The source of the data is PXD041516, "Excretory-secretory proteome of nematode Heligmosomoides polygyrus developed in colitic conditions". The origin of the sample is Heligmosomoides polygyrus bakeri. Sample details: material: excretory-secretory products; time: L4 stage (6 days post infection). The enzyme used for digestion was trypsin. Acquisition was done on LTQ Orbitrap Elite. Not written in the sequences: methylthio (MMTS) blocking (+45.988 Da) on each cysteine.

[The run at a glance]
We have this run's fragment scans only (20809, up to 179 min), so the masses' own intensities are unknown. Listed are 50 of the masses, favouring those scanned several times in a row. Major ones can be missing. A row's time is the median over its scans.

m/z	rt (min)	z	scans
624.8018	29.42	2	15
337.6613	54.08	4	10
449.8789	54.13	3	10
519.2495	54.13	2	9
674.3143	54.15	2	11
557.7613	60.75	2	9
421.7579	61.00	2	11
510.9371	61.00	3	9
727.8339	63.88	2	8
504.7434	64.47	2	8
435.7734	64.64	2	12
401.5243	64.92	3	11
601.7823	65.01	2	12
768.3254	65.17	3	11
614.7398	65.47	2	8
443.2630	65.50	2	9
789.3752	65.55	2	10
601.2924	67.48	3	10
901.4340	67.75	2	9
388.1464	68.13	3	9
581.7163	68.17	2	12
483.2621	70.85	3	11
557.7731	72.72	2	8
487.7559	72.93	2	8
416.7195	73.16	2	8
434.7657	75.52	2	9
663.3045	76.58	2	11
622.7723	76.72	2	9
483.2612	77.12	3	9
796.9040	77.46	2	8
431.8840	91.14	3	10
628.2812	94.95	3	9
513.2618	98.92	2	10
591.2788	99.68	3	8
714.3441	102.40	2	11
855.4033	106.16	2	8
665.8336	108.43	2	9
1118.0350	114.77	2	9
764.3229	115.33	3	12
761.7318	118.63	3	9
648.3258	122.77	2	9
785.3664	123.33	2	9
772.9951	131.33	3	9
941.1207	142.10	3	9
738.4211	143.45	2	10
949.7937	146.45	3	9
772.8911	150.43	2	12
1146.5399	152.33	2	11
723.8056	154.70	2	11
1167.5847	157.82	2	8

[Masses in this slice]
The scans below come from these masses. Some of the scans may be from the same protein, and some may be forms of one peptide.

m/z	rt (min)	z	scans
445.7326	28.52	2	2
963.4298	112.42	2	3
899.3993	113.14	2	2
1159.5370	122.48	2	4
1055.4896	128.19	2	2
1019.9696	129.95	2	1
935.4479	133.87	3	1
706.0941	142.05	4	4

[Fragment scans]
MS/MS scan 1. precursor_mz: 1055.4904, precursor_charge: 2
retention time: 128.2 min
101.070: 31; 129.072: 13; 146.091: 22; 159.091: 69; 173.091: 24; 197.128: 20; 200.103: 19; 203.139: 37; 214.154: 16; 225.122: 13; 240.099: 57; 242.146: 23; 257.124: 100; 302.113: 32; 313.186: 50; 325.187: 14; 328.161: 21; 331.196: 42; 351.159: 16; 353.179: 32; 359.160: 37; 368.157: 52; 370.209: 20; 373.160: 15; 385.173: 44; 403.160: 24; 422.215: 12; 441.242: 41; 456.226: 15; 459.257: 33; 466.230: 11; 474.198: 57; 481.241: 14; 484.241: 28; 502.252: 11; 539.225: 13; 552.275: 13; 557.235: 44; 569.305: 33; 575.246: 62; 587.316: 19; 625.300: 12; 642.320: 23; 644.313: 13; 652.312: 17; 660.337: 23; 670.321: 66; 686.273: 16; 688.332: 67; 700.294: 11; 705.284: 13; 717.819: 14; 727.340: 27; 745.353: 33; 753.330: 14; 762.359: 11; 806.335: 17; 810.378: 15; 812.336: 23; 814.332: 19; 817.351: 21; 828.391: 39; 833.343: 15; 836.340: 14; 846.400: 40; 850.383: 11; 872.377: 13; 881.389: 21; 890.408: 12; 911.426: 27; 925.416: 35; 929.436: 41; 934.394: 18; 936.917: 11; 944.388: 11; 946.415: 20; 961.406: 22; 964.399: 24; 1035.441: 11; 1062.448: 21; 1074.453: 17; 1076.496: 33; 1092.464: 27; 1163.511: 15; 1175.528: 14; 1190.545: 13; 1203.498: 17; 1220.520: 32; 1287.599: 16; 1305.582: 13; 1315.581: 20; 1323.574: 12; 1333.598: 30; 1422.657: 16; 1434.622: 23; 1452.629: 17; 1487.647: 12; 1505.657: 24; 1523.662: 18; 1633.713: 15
Match: TAWDTLGTTFNDEAQQQLA
Conf.: firm
Protein: GLOBIN domain-containing protein (HPBE_LOCUS3712, A0A183FC19)
Marked peaks: 159.091 = immonium W, 688.332 = b6, 670.321 = b6-H2O, 575.246 = b5, 474.198 = b4, 313.186 = y3-H2O, 557.235 = b5-H2O, 331.196 = y3, 929.436 = b9-H2O, 846.400 = b8, 828.391 = b8-H2O, 203.139 = y2, 459.257 = y4, 1076.496 = b10-H2O, 745.353 = b7, 101.070 = immonium Q, 727.340 = b7-H2O, 1505.657 = b14-H2O, 403.160 = int. WDT, 173.091 = b2, 660.337 = a6, 1434.622 = b13-H2O, 328.161 = int. AQQ, 370.209 = int. QQL, 587.316 = y5, 1523.662 = b14, 1452.629 = b13, 1422.657 = y13, 1633.713 = b15-H2O, 1305.582 = b12-H2O, 1190.545 = b11-H2O, 1323.574 = b12

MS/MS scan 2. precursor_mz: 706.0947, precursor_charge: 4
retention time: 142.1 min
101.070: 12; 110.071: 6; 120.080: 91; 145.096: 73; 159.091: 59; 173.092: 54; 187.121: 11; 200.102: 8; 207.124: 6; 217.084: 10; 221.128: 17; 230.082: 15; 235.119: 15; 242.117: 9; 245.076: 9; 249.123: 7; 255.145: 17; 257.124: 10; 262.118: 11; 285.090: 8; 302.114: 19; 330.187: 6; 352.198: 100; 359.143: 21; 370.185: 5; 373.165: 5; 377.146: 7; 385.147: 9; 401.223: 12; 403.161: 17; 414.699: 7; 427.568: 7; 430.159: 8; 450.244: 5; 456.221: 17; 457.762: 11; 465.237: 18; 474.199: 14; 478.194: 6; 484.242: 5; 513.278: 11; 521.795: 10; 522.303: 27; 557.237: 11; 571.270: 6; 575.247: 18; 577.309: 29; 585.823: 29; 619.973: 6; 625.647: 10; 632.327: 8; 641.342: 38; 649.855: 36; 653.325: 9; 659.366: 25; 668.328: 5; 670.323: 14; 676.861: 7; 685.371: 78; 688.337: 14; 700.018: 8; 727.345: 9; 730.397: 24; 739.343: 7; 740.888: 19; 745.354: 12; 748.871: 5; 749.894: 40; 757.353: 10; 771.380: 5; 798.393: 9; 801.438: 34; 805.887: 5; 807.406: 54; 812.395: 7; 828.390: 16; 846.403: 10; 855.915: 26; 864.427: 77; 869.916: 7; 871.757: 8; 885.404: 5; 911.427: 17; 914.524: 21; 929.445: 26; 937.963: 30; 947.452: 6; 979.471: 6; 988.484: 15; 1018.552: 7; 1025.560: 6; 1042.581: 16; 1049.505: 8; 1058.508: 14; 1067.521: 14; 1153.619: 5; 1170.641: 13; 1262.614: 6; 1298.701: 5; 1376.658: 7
Compared with scan 1, the neutral mass is about 711.38 Da heavier. The peaks in common include scan 1's b2, b4, b5, b6, b7 and b8. Moved by the same mass: scan 1's y2 to 914.524 (y9 here), y3 to 1042.581 (y10 here), y4 to 1170.641 (y11 here), y5 to 1298.701 (y12 here).
Match: TAWDTLGTTFNDEAQQQLAAHGLPHV
Conf.: firm
Protein: GLOBIN domain-containing protein (HPBE_LOCUS3712, A0A183FC19)
Marked peaks: 352.198 = y3, 120.080 = immonium F, 685.371 = y13^2+, 864.427 = y16^2+, 145.096 = a2, 159.091 = immonium W, 807.406 = y15^2+, 173.092 = b2, 749.894 = y14^2+, 641.342 = y12-NH3^2+, 649.855 = y12^2+, 801.438 = y8, 937.963 = y17^2+, 585.823 = y11^2+, 577.309 = y11-NH3^2+, 522.303 = y5, 929.445 = b9-H2O, 855.915 = y16-NH3^2+, 659.366 = y6, 730.397 = y7, 914.524 = y9, 302.114 = int. WD, 740.888 = y14-H2O^2+, 575.247 = b5, 255.145 = y2, 456.221 = int. AQQQ, 221.128 = int. TF-CO, 403.161 = int. WDT, 1042.581 = y10, 828.390 = b8-H2O, 988.484 = y18^2+, 235.119 = int. PH, 670.323 = b6-H2O, 1067.521 = y20^2+, 688.337 = b6, 474.199 = b4, 1058.508 = y20-H2O^2+, 1170.641 = y11, 745.354 = b7, 101.070 = immonium Q, 401.223 = y8^2+, 262.118 = int. FN, 513.278 = y10-NH3^2+, 457.762 = y9^2+, 557.237 = b5-H2O, 846.403 = b8, 217.084 = int. DT, 257.124 = int. QQ, 521.795 = y10^2+, 625.647 = y17^3+, 245.076 = int. DE, 727.345 = b7-H2O, 798.393 = y15-H2O^2+, 200.102 = int. AQ, 430.159 = int. NDEA, 377.146 = int. FND, 676.861 = y13-NH3^2+, 249.123 = int. TF, 1025.560 = y10-NH3, 207.124 = int. PH-CO, 110.071 = immonium H, 947.452 = b9, 330.187 = y6^2+, 478.194 = int. TFND, 979.471 = y18-H2O^2+, 1298.701 = y12, 1153.619 = y11-NH3

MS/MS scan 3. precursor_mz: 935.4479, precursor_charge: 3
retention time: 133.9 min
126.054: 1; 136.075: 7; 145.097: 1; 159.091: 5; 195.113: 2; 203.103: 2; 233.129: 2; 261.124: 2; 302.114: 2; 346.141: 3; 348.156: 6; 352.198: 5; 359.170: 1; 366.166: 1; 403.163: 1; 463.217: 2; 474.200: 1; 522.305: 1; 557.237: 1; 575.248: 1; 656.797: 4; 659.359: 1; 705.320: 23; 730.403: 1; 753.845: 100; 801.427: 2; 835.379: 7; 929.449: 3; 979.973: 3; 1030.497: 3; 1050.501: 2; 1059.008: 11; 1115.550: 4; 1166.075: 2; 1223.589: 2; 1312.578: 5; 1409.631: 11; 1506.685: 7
Match: TAWDTLGTTFN[Ammonia-loss]DEAQQQLAAHGLPHV
Conf.: speculative
Runners-up: TAWDTLGTTFNDEAQQ[Ammonia-loss]QLAAHGLPHV [speculative]; TAWDTLGTTFNDEAQQQ[Ammonia-loss]LAAHGLPHV [speculative]; TAWDTLGTTFNDEAQ[Ammonia-loss]QQLAAHGLPHV [speculative]
The peaks do not settle the modification site.
Protein: GLOBIN domain-containing protein (HPBE_LOCUS3712, A0A183FC19), if the peptide is right
Marked peaks (top candidate): 1059.008 = y20^2+, 352.198 = y3, 159.091 = immonium W, 1115.550 = y21^2+, 979.973 = y18^2+, 929.449 = y17^2+, 346.141 = int. TFN[Ammonia-loss], 1030.497 = y19^2+, 1050.501 = y20-NH3^2+, 1166.075 = y22^2+, 1223.589 = y23^2+, 474.200 = b4, 522.305 = y5, 403.163 = int. WDT, 659.359 = y6, 575.248 = b5, 145.097 = a2, 730.403 = y7, 557.237 = b5-H2O, 359.170 = b3

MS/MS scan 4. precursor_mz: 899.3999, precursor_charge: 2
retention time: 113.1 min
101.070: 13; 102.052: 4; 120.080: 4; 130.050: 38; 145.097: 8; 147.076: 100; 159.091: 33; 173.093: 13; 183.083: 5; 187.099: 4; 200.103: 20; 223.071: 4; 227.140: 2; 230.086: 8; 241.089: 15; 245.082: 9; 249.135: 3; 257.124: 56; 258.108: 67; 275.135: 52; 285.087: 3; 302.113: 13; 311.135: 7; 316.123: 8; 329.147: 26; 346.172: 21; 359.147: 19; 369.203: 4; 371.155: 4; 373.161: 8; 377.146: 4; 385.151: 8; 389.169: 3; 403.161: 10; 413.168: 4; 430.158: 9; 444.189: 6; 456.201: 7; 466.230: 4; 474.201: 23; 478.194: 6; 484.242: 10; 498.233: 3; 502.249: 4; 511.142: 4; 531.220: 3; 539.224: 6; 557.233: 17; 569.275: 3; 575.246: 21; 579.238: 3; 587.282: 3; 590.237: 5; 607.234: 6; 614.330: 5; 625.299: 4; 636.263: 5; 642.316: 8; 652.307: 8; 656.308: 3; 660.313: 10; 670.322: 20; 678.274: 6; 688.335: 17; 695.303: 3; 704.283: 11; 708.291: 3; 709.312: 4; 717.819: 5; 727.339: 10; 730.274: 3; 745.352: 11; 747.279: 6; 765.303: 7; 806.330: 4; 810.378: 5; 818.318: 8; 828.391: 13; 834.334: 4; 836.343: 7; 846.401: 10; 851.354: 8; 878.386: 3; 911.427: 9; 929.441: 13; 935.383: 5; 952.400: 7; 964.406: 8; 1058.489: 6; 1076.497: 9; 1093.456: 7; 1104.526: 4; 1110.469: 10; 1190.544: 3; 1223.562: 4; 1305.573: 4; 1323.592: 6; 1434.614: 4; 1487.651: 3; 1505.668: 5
Against scan 1, this peptide measures about 312.18 Da lighter. Shared peaks include scan 1's b2, b4, b5, b6, b7, b8 and b12. Shifted by that mass: that scan's y4 to 147.076 (y1 here), y5 to 275.135 (y2 here), y13 to 1110.469 (y10 here).
Match: TAWDTLGTTFNDEAQQ
Conf.: firm
Protein: GLOBIN domain-containing protein (HPBE_LOCUS3712, A0A183FC19)
Marked peaks: 147.076 = y1, 258.108 = y2-NH3, 257.124 = y2-H2O, 275.135 = y2, 130.050 = y1-NH3, 159.091 = immonium W, 329.147 = y3-NH3, 474.201 = b4, 346.172 = y3, 575.246 = b5, 200.103 = int. AQ, 670.322 = b6-H2O, 557.233 = b5-H2O, 688.335 = b6, 101.070 = immonium Q, 173.093 = b2, 929.441 = b9-H2O, 302.113 = int. WD, 828.391 = b8-H2O, 704.283 = y6, 745.352 = b7, 1110.469 = y10, 846.401 = b8, 727.339 = b7-H2O, 403.161 = int. WDT, 430.158 = int. NDEA, 1076.497 = b10-H2O, 145.097 = a2, 385.151 = int. WDT-H2O, 851.354 = y7, 952.400 = y8, 1093.456 = y10-NH3, 478.194 = int. TFND, 1323.592 = b12, 1505.668 = b14-H2O, 590.237 = y5, 935.383 = y8-NH3, 377.146 = int. FND, 1434.614 = b13-H2O, 1223.562 = y11, 834.334 = y7-NH3, 120.080 = immonium F, 1305.573 = b12-H2O, 1190.544 = b11-H2O

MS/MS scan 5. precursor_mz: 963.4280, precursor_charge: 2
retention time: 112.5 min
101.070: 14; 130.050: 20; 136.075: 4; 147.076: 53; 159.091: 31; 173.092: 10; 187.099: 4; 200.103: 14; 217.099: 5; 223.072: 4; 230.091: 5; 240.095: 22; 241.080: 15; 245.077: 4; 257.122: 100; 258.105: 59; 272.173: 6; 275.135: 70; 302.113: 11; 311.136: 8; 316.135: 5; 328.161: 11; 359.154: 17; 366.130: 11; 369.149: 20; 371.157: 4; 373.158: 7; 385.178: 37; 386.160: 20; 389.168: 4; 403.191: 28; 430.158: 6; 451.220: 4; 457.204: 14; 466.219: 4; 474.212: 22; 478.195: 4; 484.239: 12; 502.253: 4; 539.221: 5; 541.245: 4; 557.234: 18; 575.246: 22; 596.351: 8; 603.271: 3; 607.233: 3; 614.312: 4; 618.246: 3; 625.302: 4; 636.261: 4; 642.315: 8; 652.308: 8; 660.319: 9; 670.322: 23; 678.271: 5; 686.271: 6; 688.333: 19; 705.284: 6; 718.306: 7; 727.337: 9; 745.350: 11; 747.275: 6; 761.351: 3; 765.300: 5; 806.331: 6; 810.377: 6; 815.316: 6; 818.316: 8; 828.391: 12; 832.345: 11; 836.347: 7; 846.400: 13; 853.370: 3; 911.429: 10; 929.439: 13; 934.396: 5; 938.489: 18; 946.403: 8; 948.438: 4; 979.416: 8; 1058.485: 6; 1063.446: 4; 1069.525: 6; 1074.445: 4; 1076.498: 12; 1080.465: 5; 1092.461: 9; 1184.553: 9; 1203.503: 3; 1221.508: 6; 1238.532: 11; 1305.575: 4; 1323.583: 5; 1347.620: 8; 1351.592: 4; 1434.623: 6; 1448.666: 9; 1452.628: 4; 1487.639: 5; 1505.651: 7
Relative to scan 4, this peptide measures about 128.06 Da heavier. The peaks in common include that scan's b2, b5, b6, b7, b8, b12, y1 and y2. Moved by the same mass: that scan's y5 to 718.306 (y6 here), y6 to 832.345 (y7 here), y7 to 979.416 (y8 here), y8 to 1080.465 (y9 here), y10 to 1238.532 (y11 here).
Match: TAWDTLGTTFNDEAQQQ
Conf.: firm
Protein: GLOBIN domain-containing protein (HPBE_LOCUS3712, A0A183FC19)
Marked peaks: 257.122 = y2-H2O, 275.135 = y2, 258.105 = y2-NH3, 147.076 = y1, 159.091 = immonium W, 403.191 = y3, 670.322 = b6-H2O, 575.246 = b5, 386.160 = y3-NH3, 130.050 = y1-NH3, 688.333 = b6, 557.234 = b5-H2O, 457.204 = y4-NH3, 200.103 = int. AQ, 101.070 = immonium Q, 929.439 = b9-H2O, 846.400 = b8, 828.391 = b8-H2O, 1076.498 = b10-H2O, 302.113 = int. WD, 1238.532 = y11, 745.350 = b7, 832.345 = y7, 328.161 = int. AQQ, 173.092 = b2, 727.337 = b7-H2O, 979.416 = y8, 718.306 = y6, 1505.651 = b14-H2O, 430.158 = int. NDEA, 1434.623 = b13-H2O, 1221.508 = y11-NH3, 815.316 = y7-NH3, 1080.465 = y9, 1323.583 = b12, 1351.592 = y12, 1452.628 = b13, 1305.575 = b12-H2O, 478.195 = int. TFND, 1063.446 = y9-NH3, 245.077 = int. DE, 603.271 = y5

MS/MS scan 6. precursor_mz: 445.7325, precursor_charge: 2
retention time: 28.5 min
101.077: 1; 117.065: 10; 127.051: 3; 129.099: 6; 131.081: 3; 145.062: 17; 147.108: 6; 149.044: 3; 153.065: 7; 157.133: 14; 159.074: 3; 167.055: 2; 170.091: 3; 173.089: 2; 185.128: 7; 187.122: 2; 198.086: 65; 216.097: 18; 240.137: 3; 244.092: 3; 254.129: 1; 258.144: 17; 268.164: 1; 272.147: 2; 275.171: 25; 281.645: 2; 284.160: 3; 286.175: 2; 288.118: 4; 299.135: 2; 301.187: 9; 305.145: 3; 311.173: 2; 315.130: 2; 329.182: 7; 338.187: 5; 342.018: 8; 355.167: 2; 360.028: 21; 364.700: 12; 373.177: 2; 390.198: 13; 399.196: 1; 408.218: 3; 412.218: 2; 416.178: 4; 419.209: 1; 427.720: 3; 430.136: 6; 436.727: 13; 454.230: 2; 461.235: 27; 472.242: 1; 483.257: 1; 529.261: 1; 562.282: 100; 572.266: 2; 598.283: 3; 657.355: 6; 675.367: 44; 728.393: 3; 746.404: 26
Match: GSALTADQK
Conf.: firm
Protein: GLOBIN domain-containing protein (HPBE_LOCUS3712, A0A183FC19)
Marked peaks: 562.282 = y5, 198.086 = b3-H2O, 675.367 = y6, 461.235 = y4, 746.404 = y7, 275.171 = y2, 216.097 = b3, 145.062 = b2, 258.144 = y2-NH3, 157.133 = int. AL-CO, 390.198 = y3, 436.727 = precursor-H2O^2+, 364.700 = y7-H2O^2+, 117.065 = a2, 301.187 = a4, 329.182 = b4, 185.128 = int. AL, 657.355 = y6-H2O, 338.187 = y6^2+, 416.178 = int. TADQ, 288.118 = int. TAD, 728.393 = y7-H2O, 159.074 = int. SA, 598.283 = b7-H2O, 131.081 = int. SA-CO, 127.051 = b2-H2O, 244.092 = int. DQ, 408.218 = y8-H2O^2+, 286.175 = int. ALT, 311.173 = b4-H2O, 281.645 = y5^2+, 412.218 = b5-H2O, 315.130 = int. ADQ, 268.164 = int. ALT-H2O, 483.257 = b6-H2O

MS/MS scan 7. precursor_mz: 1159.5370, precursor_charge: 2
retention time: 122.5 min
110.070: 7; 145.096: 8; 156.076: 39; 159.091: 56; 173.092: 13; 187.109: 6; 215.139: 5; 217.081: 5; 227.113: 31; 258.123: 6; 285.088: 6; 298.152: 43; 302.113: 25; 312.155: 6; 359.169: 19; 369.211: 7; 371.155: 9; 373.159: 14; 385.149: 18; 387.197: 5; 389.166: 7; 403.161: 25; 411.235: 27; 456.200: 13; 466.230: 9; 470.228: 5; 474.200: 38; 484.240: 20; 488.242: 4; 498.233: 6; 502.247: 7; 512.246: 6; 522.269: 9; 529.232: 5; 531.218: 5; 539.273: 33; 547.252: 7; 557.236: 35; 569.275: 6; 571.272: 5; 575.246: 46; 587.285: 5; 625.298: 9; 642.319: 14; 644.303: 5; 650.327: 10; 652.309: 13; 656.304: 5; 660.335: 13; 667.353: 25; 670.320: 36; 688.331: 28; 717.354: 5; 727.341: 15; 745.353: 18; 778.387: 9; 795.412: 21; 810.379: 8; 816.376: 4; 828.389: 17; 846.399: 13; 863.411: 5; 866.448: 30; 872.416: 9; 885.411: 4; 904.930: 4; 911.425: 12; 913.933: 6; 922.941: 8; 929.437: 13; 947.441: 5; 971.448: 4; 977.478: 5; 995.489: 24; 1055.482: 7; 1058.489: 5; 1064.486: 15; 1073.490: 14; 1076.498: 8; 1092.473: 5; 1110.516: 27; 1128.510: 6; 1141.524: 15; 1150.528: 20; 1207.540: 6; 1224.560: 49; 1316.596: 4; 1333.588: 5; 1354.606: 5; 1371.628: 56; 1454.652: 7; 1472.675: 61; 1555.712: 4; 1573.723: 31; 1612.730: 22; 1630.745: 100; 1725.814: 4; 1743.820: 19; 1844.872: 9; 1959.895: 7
Relative to scan 1, this peptide measures about 208.09 Da heavier. Recurring here: that scan's b2, b4, b5, b6, b7 and b8. Shifted by that mass: scan 1's y2 to 411.235 (y4 here), y4 to 667.353 (y6 here), y5 to 795.412 (y7 here), y13 to 1630.745 (y15 here).
Match: TAWDTLGTTFNDEAQQQLAAH
Conf.: firm
Protein: GLOBIN domain-containing protein (HPBE_LOCUS3712, A0A183FC19)
Marked peaks: 1630.745 = y15, 1472.675 = y13, 1371.628 = y12, 159.091 = immonium W, 1224.560 = y11, 575.246 = b5, 298.152 = y3, 156.076 = y1, 474.200 = b4, 670.320 = b6-H2O, 557.236 = b5-H2O, 1573.723 = y14, 227.113 = y2, 866.448 = y8, 688.331 = b6, 1110.516 = y10, 411.235 = y4, 302.113 = int. WD, 667.353 = y6, 403.161 = int. WDT, 995.489 = y9, 1612.730 = y15-H2O, 795.412 = y7, 1150.528 = precursor-H2O^2+, 359.169 = b3, 1743.820 = y16, 385.149 = int. WDT-H2O, 745.353 = b7, 828.389 = b8-H2O, 727.341 = b7-H2O, 1064.486 = y19-H2O^2+, 1073.490 = y19^2+, 929.437 = b9-H2O, 660.335 = a6, 846.399 = b8, 173.092 = b2, 650.327 = y6-NH3, 872.416 = y16^2+, 1844.872 = y17, 778.387 = y7-NH3, 522.269 = y5-NH3, 922.941 = y17^2+, 1076.498 = b10-H2O, 145.096 = a2, 547.252 = y10-NH3^2+, 110.070 = immonium H, 1454.652 = y13-H2O, 1959.895 = y18, 1207.540 = y11-NH3, 913.933 = y17-H2O^2+, 258.123 = int. AW, 863.411 = y16-H2O^2+, 947.441 = b9, 1354.606 = y12-NH3, 215.139 = int. TL, 217.081 = int. DT, 977.478 = y9-H2O, 717.354 = a7, 971.448 = y18-H2O^2+, 1555.712 = y14-H2O, 1725.814 = y16-H2O

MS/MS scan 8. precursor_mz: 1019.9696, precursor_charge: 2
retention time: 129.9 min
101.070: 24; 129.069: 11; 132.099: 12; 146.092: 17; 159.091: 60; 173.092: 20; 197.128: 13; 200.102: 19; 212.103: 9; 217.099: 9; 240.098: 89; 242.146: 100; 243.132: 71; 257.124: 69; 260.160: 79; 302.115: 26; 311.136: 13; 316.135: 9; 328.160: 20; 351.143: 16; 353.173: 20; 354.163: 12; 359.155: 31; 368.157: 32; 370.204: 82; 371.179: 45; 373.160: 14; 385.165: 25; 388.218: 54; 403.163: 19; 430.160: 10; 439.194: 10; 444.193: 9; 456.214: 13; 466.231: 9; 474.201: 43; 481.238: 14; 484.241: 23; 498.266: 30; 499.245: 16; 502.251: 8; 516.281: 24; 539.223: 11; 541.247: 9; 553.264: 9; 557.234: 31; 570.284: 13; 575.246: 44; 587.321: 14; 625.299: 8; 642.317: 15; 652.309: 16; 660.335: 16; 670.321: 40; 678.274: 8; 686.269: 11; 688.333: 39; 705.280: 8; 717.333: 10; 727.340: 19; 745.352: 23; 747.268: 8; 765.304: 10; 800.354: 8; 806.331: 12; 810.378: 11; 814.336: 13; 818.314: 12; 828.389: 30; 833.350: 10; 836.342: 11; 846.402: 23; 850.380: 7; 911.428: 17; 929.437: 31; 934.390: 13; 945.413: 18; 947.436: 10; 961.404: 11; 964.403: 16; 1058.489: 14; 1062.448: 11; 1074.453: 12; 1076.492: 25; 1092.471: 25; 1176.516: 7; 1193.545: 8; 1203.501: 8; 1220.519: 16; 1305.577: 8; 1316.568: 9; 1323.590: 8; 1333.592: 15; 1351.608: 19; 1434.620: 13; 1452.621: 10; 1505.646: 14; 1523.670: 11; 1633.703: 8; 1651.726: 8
Against scan 1, the neutral mass is about 71.04 Da lighter. Recurring here: scan 1's b4, b5, b6, b7, b8, b12, b13 and b14. Shifted by that mass: that scan's y2 to 132.099 (y1 here), y3 to 260.160 (y2 here), y4 to 388.218 (y3 here), y5 to 516.281 (y4 here), y13 to 1351.608 (y12 here).
Match: TAWDTLGTTFNDEAQQQL
Conf.: firm
Protein: GLOBIN domain-containing protein (HPBE_LOCUS3712, A0A183FC19)
Marked peaks: 260.160 = y2, 243.132 = y2-NH3, 257.124 = int. QQ, 159.091 = immonium W, 388.218 = y3, 575.246 = b5, 474.201 = b4, 670.321 = b6-H2O, 688.333 = b6, 557.234 = b5-H2O, 929.437 = b9-H2O, 498.266 = y4-H2O, 828.389 = b8-H2O, 302.115 = int. WD, 1076.492 = b10-H2O, 516.281 = y4, 101.070 = immonium Q, 846.402 = b8, 745.352 = b7, 328.160 = int. AQQ, 173.092 = b2, 403.163 = int. WDT, 727.340 = b7-H2O, 1351.608 = y12, 200.102 = int. AQ, 945.413 = y8, 660.335 = a6, 499.245 = y4-NH3, 1333.592 = y12-H2O, 587.321 = y5, 1505.646 = b14-H2O, 1434.620 = b13-H2O, 570.284 = y5-NH3, 132.099 = y1, 1523.670 = b14, 1452.621 = b13, 947.436 = b9, 430.160 = int. NDEA, 1193.545 = y10, 1305.577 = b12-H2O, 1323.590 = b12, 1651.726 = b15, 1633.703 = b15-H2O, 1176.516 = y10-NH3

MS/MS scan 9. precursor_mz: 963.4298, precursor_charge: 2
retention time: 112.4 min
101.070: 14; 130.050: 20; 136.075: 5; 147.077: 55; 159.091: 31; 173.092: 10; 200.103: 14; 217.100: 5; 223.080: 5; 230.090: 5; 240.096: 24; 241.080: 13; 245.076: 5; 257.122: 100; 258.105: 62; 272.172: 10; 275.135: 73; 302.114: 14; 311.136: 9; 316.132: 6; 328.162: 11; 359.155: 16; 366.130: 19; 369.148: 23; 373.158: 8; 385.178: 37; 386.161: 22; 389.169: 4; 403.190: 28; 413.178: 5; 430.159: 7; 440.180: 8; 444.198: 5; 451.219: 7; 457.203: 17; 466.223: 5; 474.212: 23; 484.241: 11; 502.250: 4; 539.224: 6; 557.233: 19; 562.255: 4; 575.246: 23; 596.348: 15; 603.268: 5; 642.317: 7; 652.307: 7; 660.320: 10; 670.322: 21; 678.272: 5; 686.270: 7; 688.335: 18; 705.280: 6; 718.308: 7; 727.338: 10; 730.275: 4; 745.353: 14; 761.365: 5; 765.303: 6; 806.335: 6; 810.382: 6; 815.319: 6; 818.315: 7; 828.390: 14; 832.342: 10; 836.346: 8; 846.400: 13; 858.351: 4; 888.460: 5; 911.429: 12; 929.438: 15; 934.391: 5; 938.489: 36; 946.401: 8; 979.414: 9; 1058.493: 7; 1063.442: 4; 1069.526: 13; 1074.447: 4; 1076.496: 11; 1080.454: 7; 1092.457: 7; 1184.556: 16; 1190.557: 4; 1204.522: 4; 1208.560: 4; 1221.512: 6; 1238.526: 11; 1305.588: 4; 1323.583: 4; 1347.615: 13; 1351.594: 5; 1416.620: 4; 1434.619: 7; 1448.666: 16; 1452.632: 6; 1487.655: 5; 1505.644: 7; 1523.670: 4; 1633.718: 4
The same precursor as scan 5 and at about the same time. The peaks in common include that scan's y3, y5, y6, y7, y8, y9, y11 and y12.
Match: TAWDTLGTTFNDEAQQQ
Conf.: firm
Protein: GLOBIN domain-containing protein (HPBE_LOCUS3712, A0A183FC19)
Marked peaks: 257.122 = y2-H2O, 275.135 = y2, 258.105 = y2-NH3, 147.077 = y1, 159.091 = immonium W, 403.190 = y3, 575.246 = b5, 670.322 = b6-H2O, 130.050 = y1-NH3, 557.233 = b5-H2O, 688.335 = b6, 457.203 = y4-NH3, 929.438 = b9-H2O, 101.070 = immonium Q, 200.103 = int. AQ, 828.390 = b8-H2O, 302.114 = int. WD, 745.353 = b7, 846.400 = b8, 1076.496 = b10-H2O, 1238.526 = y11, 328.162 = int. AQQ, 173.092 = b2, 832.342 = y7, 727.338 = b7-H2O, 979.414 = y8, 718.308 = y6, 1434.619 = b13-H2O, 1505.644 = b14-H2O, 1080.454 = y9, 430.159 = int. NDEA, 815.319 = y7-NH3, 1452.632 = b13, 1221.512 = y11-NH3, 245.076 = int. DE, 1351.594 = y12, 603.268 = y5, 1063.442 = y9-NH3, 1323.583 = b12, 1305.588 = b12-H2O, 1633.718 = b15-H2O, 1523.670 = b14, 1190.557 = b11-H2O, 1208.560 = b11

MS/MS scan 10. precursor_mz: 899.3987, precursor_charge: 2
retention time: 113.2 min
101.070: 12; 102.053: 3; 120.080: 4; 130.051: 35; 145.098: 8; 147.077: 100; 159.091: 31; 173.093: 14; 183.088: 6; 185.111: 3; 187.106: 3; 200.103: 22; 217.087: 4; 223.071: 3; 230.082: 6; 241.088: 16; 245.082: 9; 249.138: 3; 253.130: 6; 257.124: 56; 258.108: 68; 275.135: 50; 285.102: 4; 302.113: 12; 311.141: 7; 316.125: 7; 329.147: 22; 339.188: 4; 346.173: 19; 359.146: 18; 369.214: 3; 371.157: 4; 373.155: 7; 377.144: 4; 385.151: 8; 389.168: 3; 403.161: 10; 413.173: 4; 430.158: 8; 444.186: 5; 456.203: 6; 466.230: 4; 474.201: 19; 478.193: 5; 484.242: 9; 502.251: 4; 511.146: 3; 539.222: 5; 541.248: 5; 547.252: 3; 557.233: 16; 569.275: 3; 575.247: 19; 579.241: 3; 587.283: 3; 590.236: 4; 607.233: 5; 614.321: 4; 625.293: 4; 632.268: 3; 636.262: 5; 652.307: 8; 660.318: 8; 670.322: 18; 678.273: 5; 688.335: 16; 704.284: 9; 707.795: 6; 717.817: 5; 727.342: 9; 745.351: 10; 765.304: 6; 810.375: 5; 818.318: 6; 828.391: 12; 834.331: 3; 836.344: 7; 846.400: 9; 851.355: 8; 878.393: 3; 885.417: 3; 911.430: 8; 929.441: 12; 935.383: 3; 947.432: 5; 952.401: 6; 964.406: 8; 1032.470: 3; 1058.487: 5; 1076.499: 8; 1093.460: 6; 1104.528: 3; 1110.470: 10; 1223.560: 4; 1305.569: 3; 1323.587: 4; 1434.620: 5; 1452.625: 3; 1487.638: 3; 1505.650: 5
The same precursor as scan 4 and at about the same time. The peaks in common include that scan's y1, y2, y3, y6, y7, y8, y10 and y11.
Match: TAWDTLGTTFNDEAQQ
Conf.: firm
Protein: GLOBIN domain-containing protein (HPBE_LOCUS3712, A0A183FC19)
Marked peaks: 147.077 = y1, 258.108 = y2-NH3, 257.124 = y2-H2O, 275.135 = y2, 130.051 = y1-NH3, 159.091 = immonium W, 329.147 = y3-NH3, 200.103 = int. AQ, 346.173 = y3, 474.201 = b4, 575.247 = b5, 670.322 = b6-H2O, 557.233 = b5-H2O, 688.335 = b6, 173.093 = b2, 101.070 = immonium Q, 302.113 = int. WD, 828.391 = b8-H2O, 929.441 = b9-H2O, 403.161 = int. WDT, 1110.470 = y10, 745.351 = b7, 704.284 = y6, 846.400 = b8, 727.342 = b7-H2O, 145.098 = a2, 851.355 = y7, 1076.499 = b10-H2O, 385.151 = int. WDT-H2O, 430.158 = int. NDEA, 952.401 = y8, 478.193 = int. TFND, 1434.620 = b13-H2O, 1505.650 = b14-H2O, 1323.587 = b12, 120.080 = immonium F, 377.144 = int. FND, 1223.560 = y11, 834.331 = y7-NH3, 935.383 = y8-NH3, 1452.625 = b13, 1305.569 = b12-H2O, 547.252 = a5

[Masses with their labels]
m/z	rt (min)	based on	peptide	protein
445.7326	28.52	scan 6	GSALTADQK	GLOBIN domain-containing protein (A0A183FC19)
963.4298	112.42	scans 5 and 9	TAWDTLGTTFNDEAQQQ	GLOBIN domain-containing protein (A0A183FC19)
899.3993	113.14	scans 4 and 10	TAWDTLGTTFNDEAQQ	GLOBIN domain-containing protein (A0A183FC19)
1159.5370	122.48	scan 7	TAWDTLGTTFNDEAQQQLAAH	GLOBIN domain-containing protein (A0A183FC19)
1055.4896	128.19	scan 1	TAWDTLGTTFNDEAQQQLA	GLOBIN domain-containing protein (A0A183FC19)
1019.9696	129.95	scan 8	TAWDTLGTTFNDEAQQQL	GLOBIN domain-containing protein (A0A183FC19)
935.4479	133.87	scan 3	TAWDTLGTTFN[Ammonia-loss]DEAQQQLAAHGLPHV (only a guess)	GLOBIN domain-containing protein (A0A183FC19), if the peptide is right
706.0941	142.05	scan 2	TAWDTLGTTFNDEAQQQLAAHGLPHV	GLOBIN domain-containing protein (A0A183FC19)

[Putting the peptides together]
- Scans 1, 2, 4, 5, 6, 7, 8, 9 and 10: 7 peptides of GLOBIN domain-containing protein (HPBE_LOCUS3712, A0A183FC19). These scans cover residues 124-158 of its 158 residues. Scan 3 may belong here too.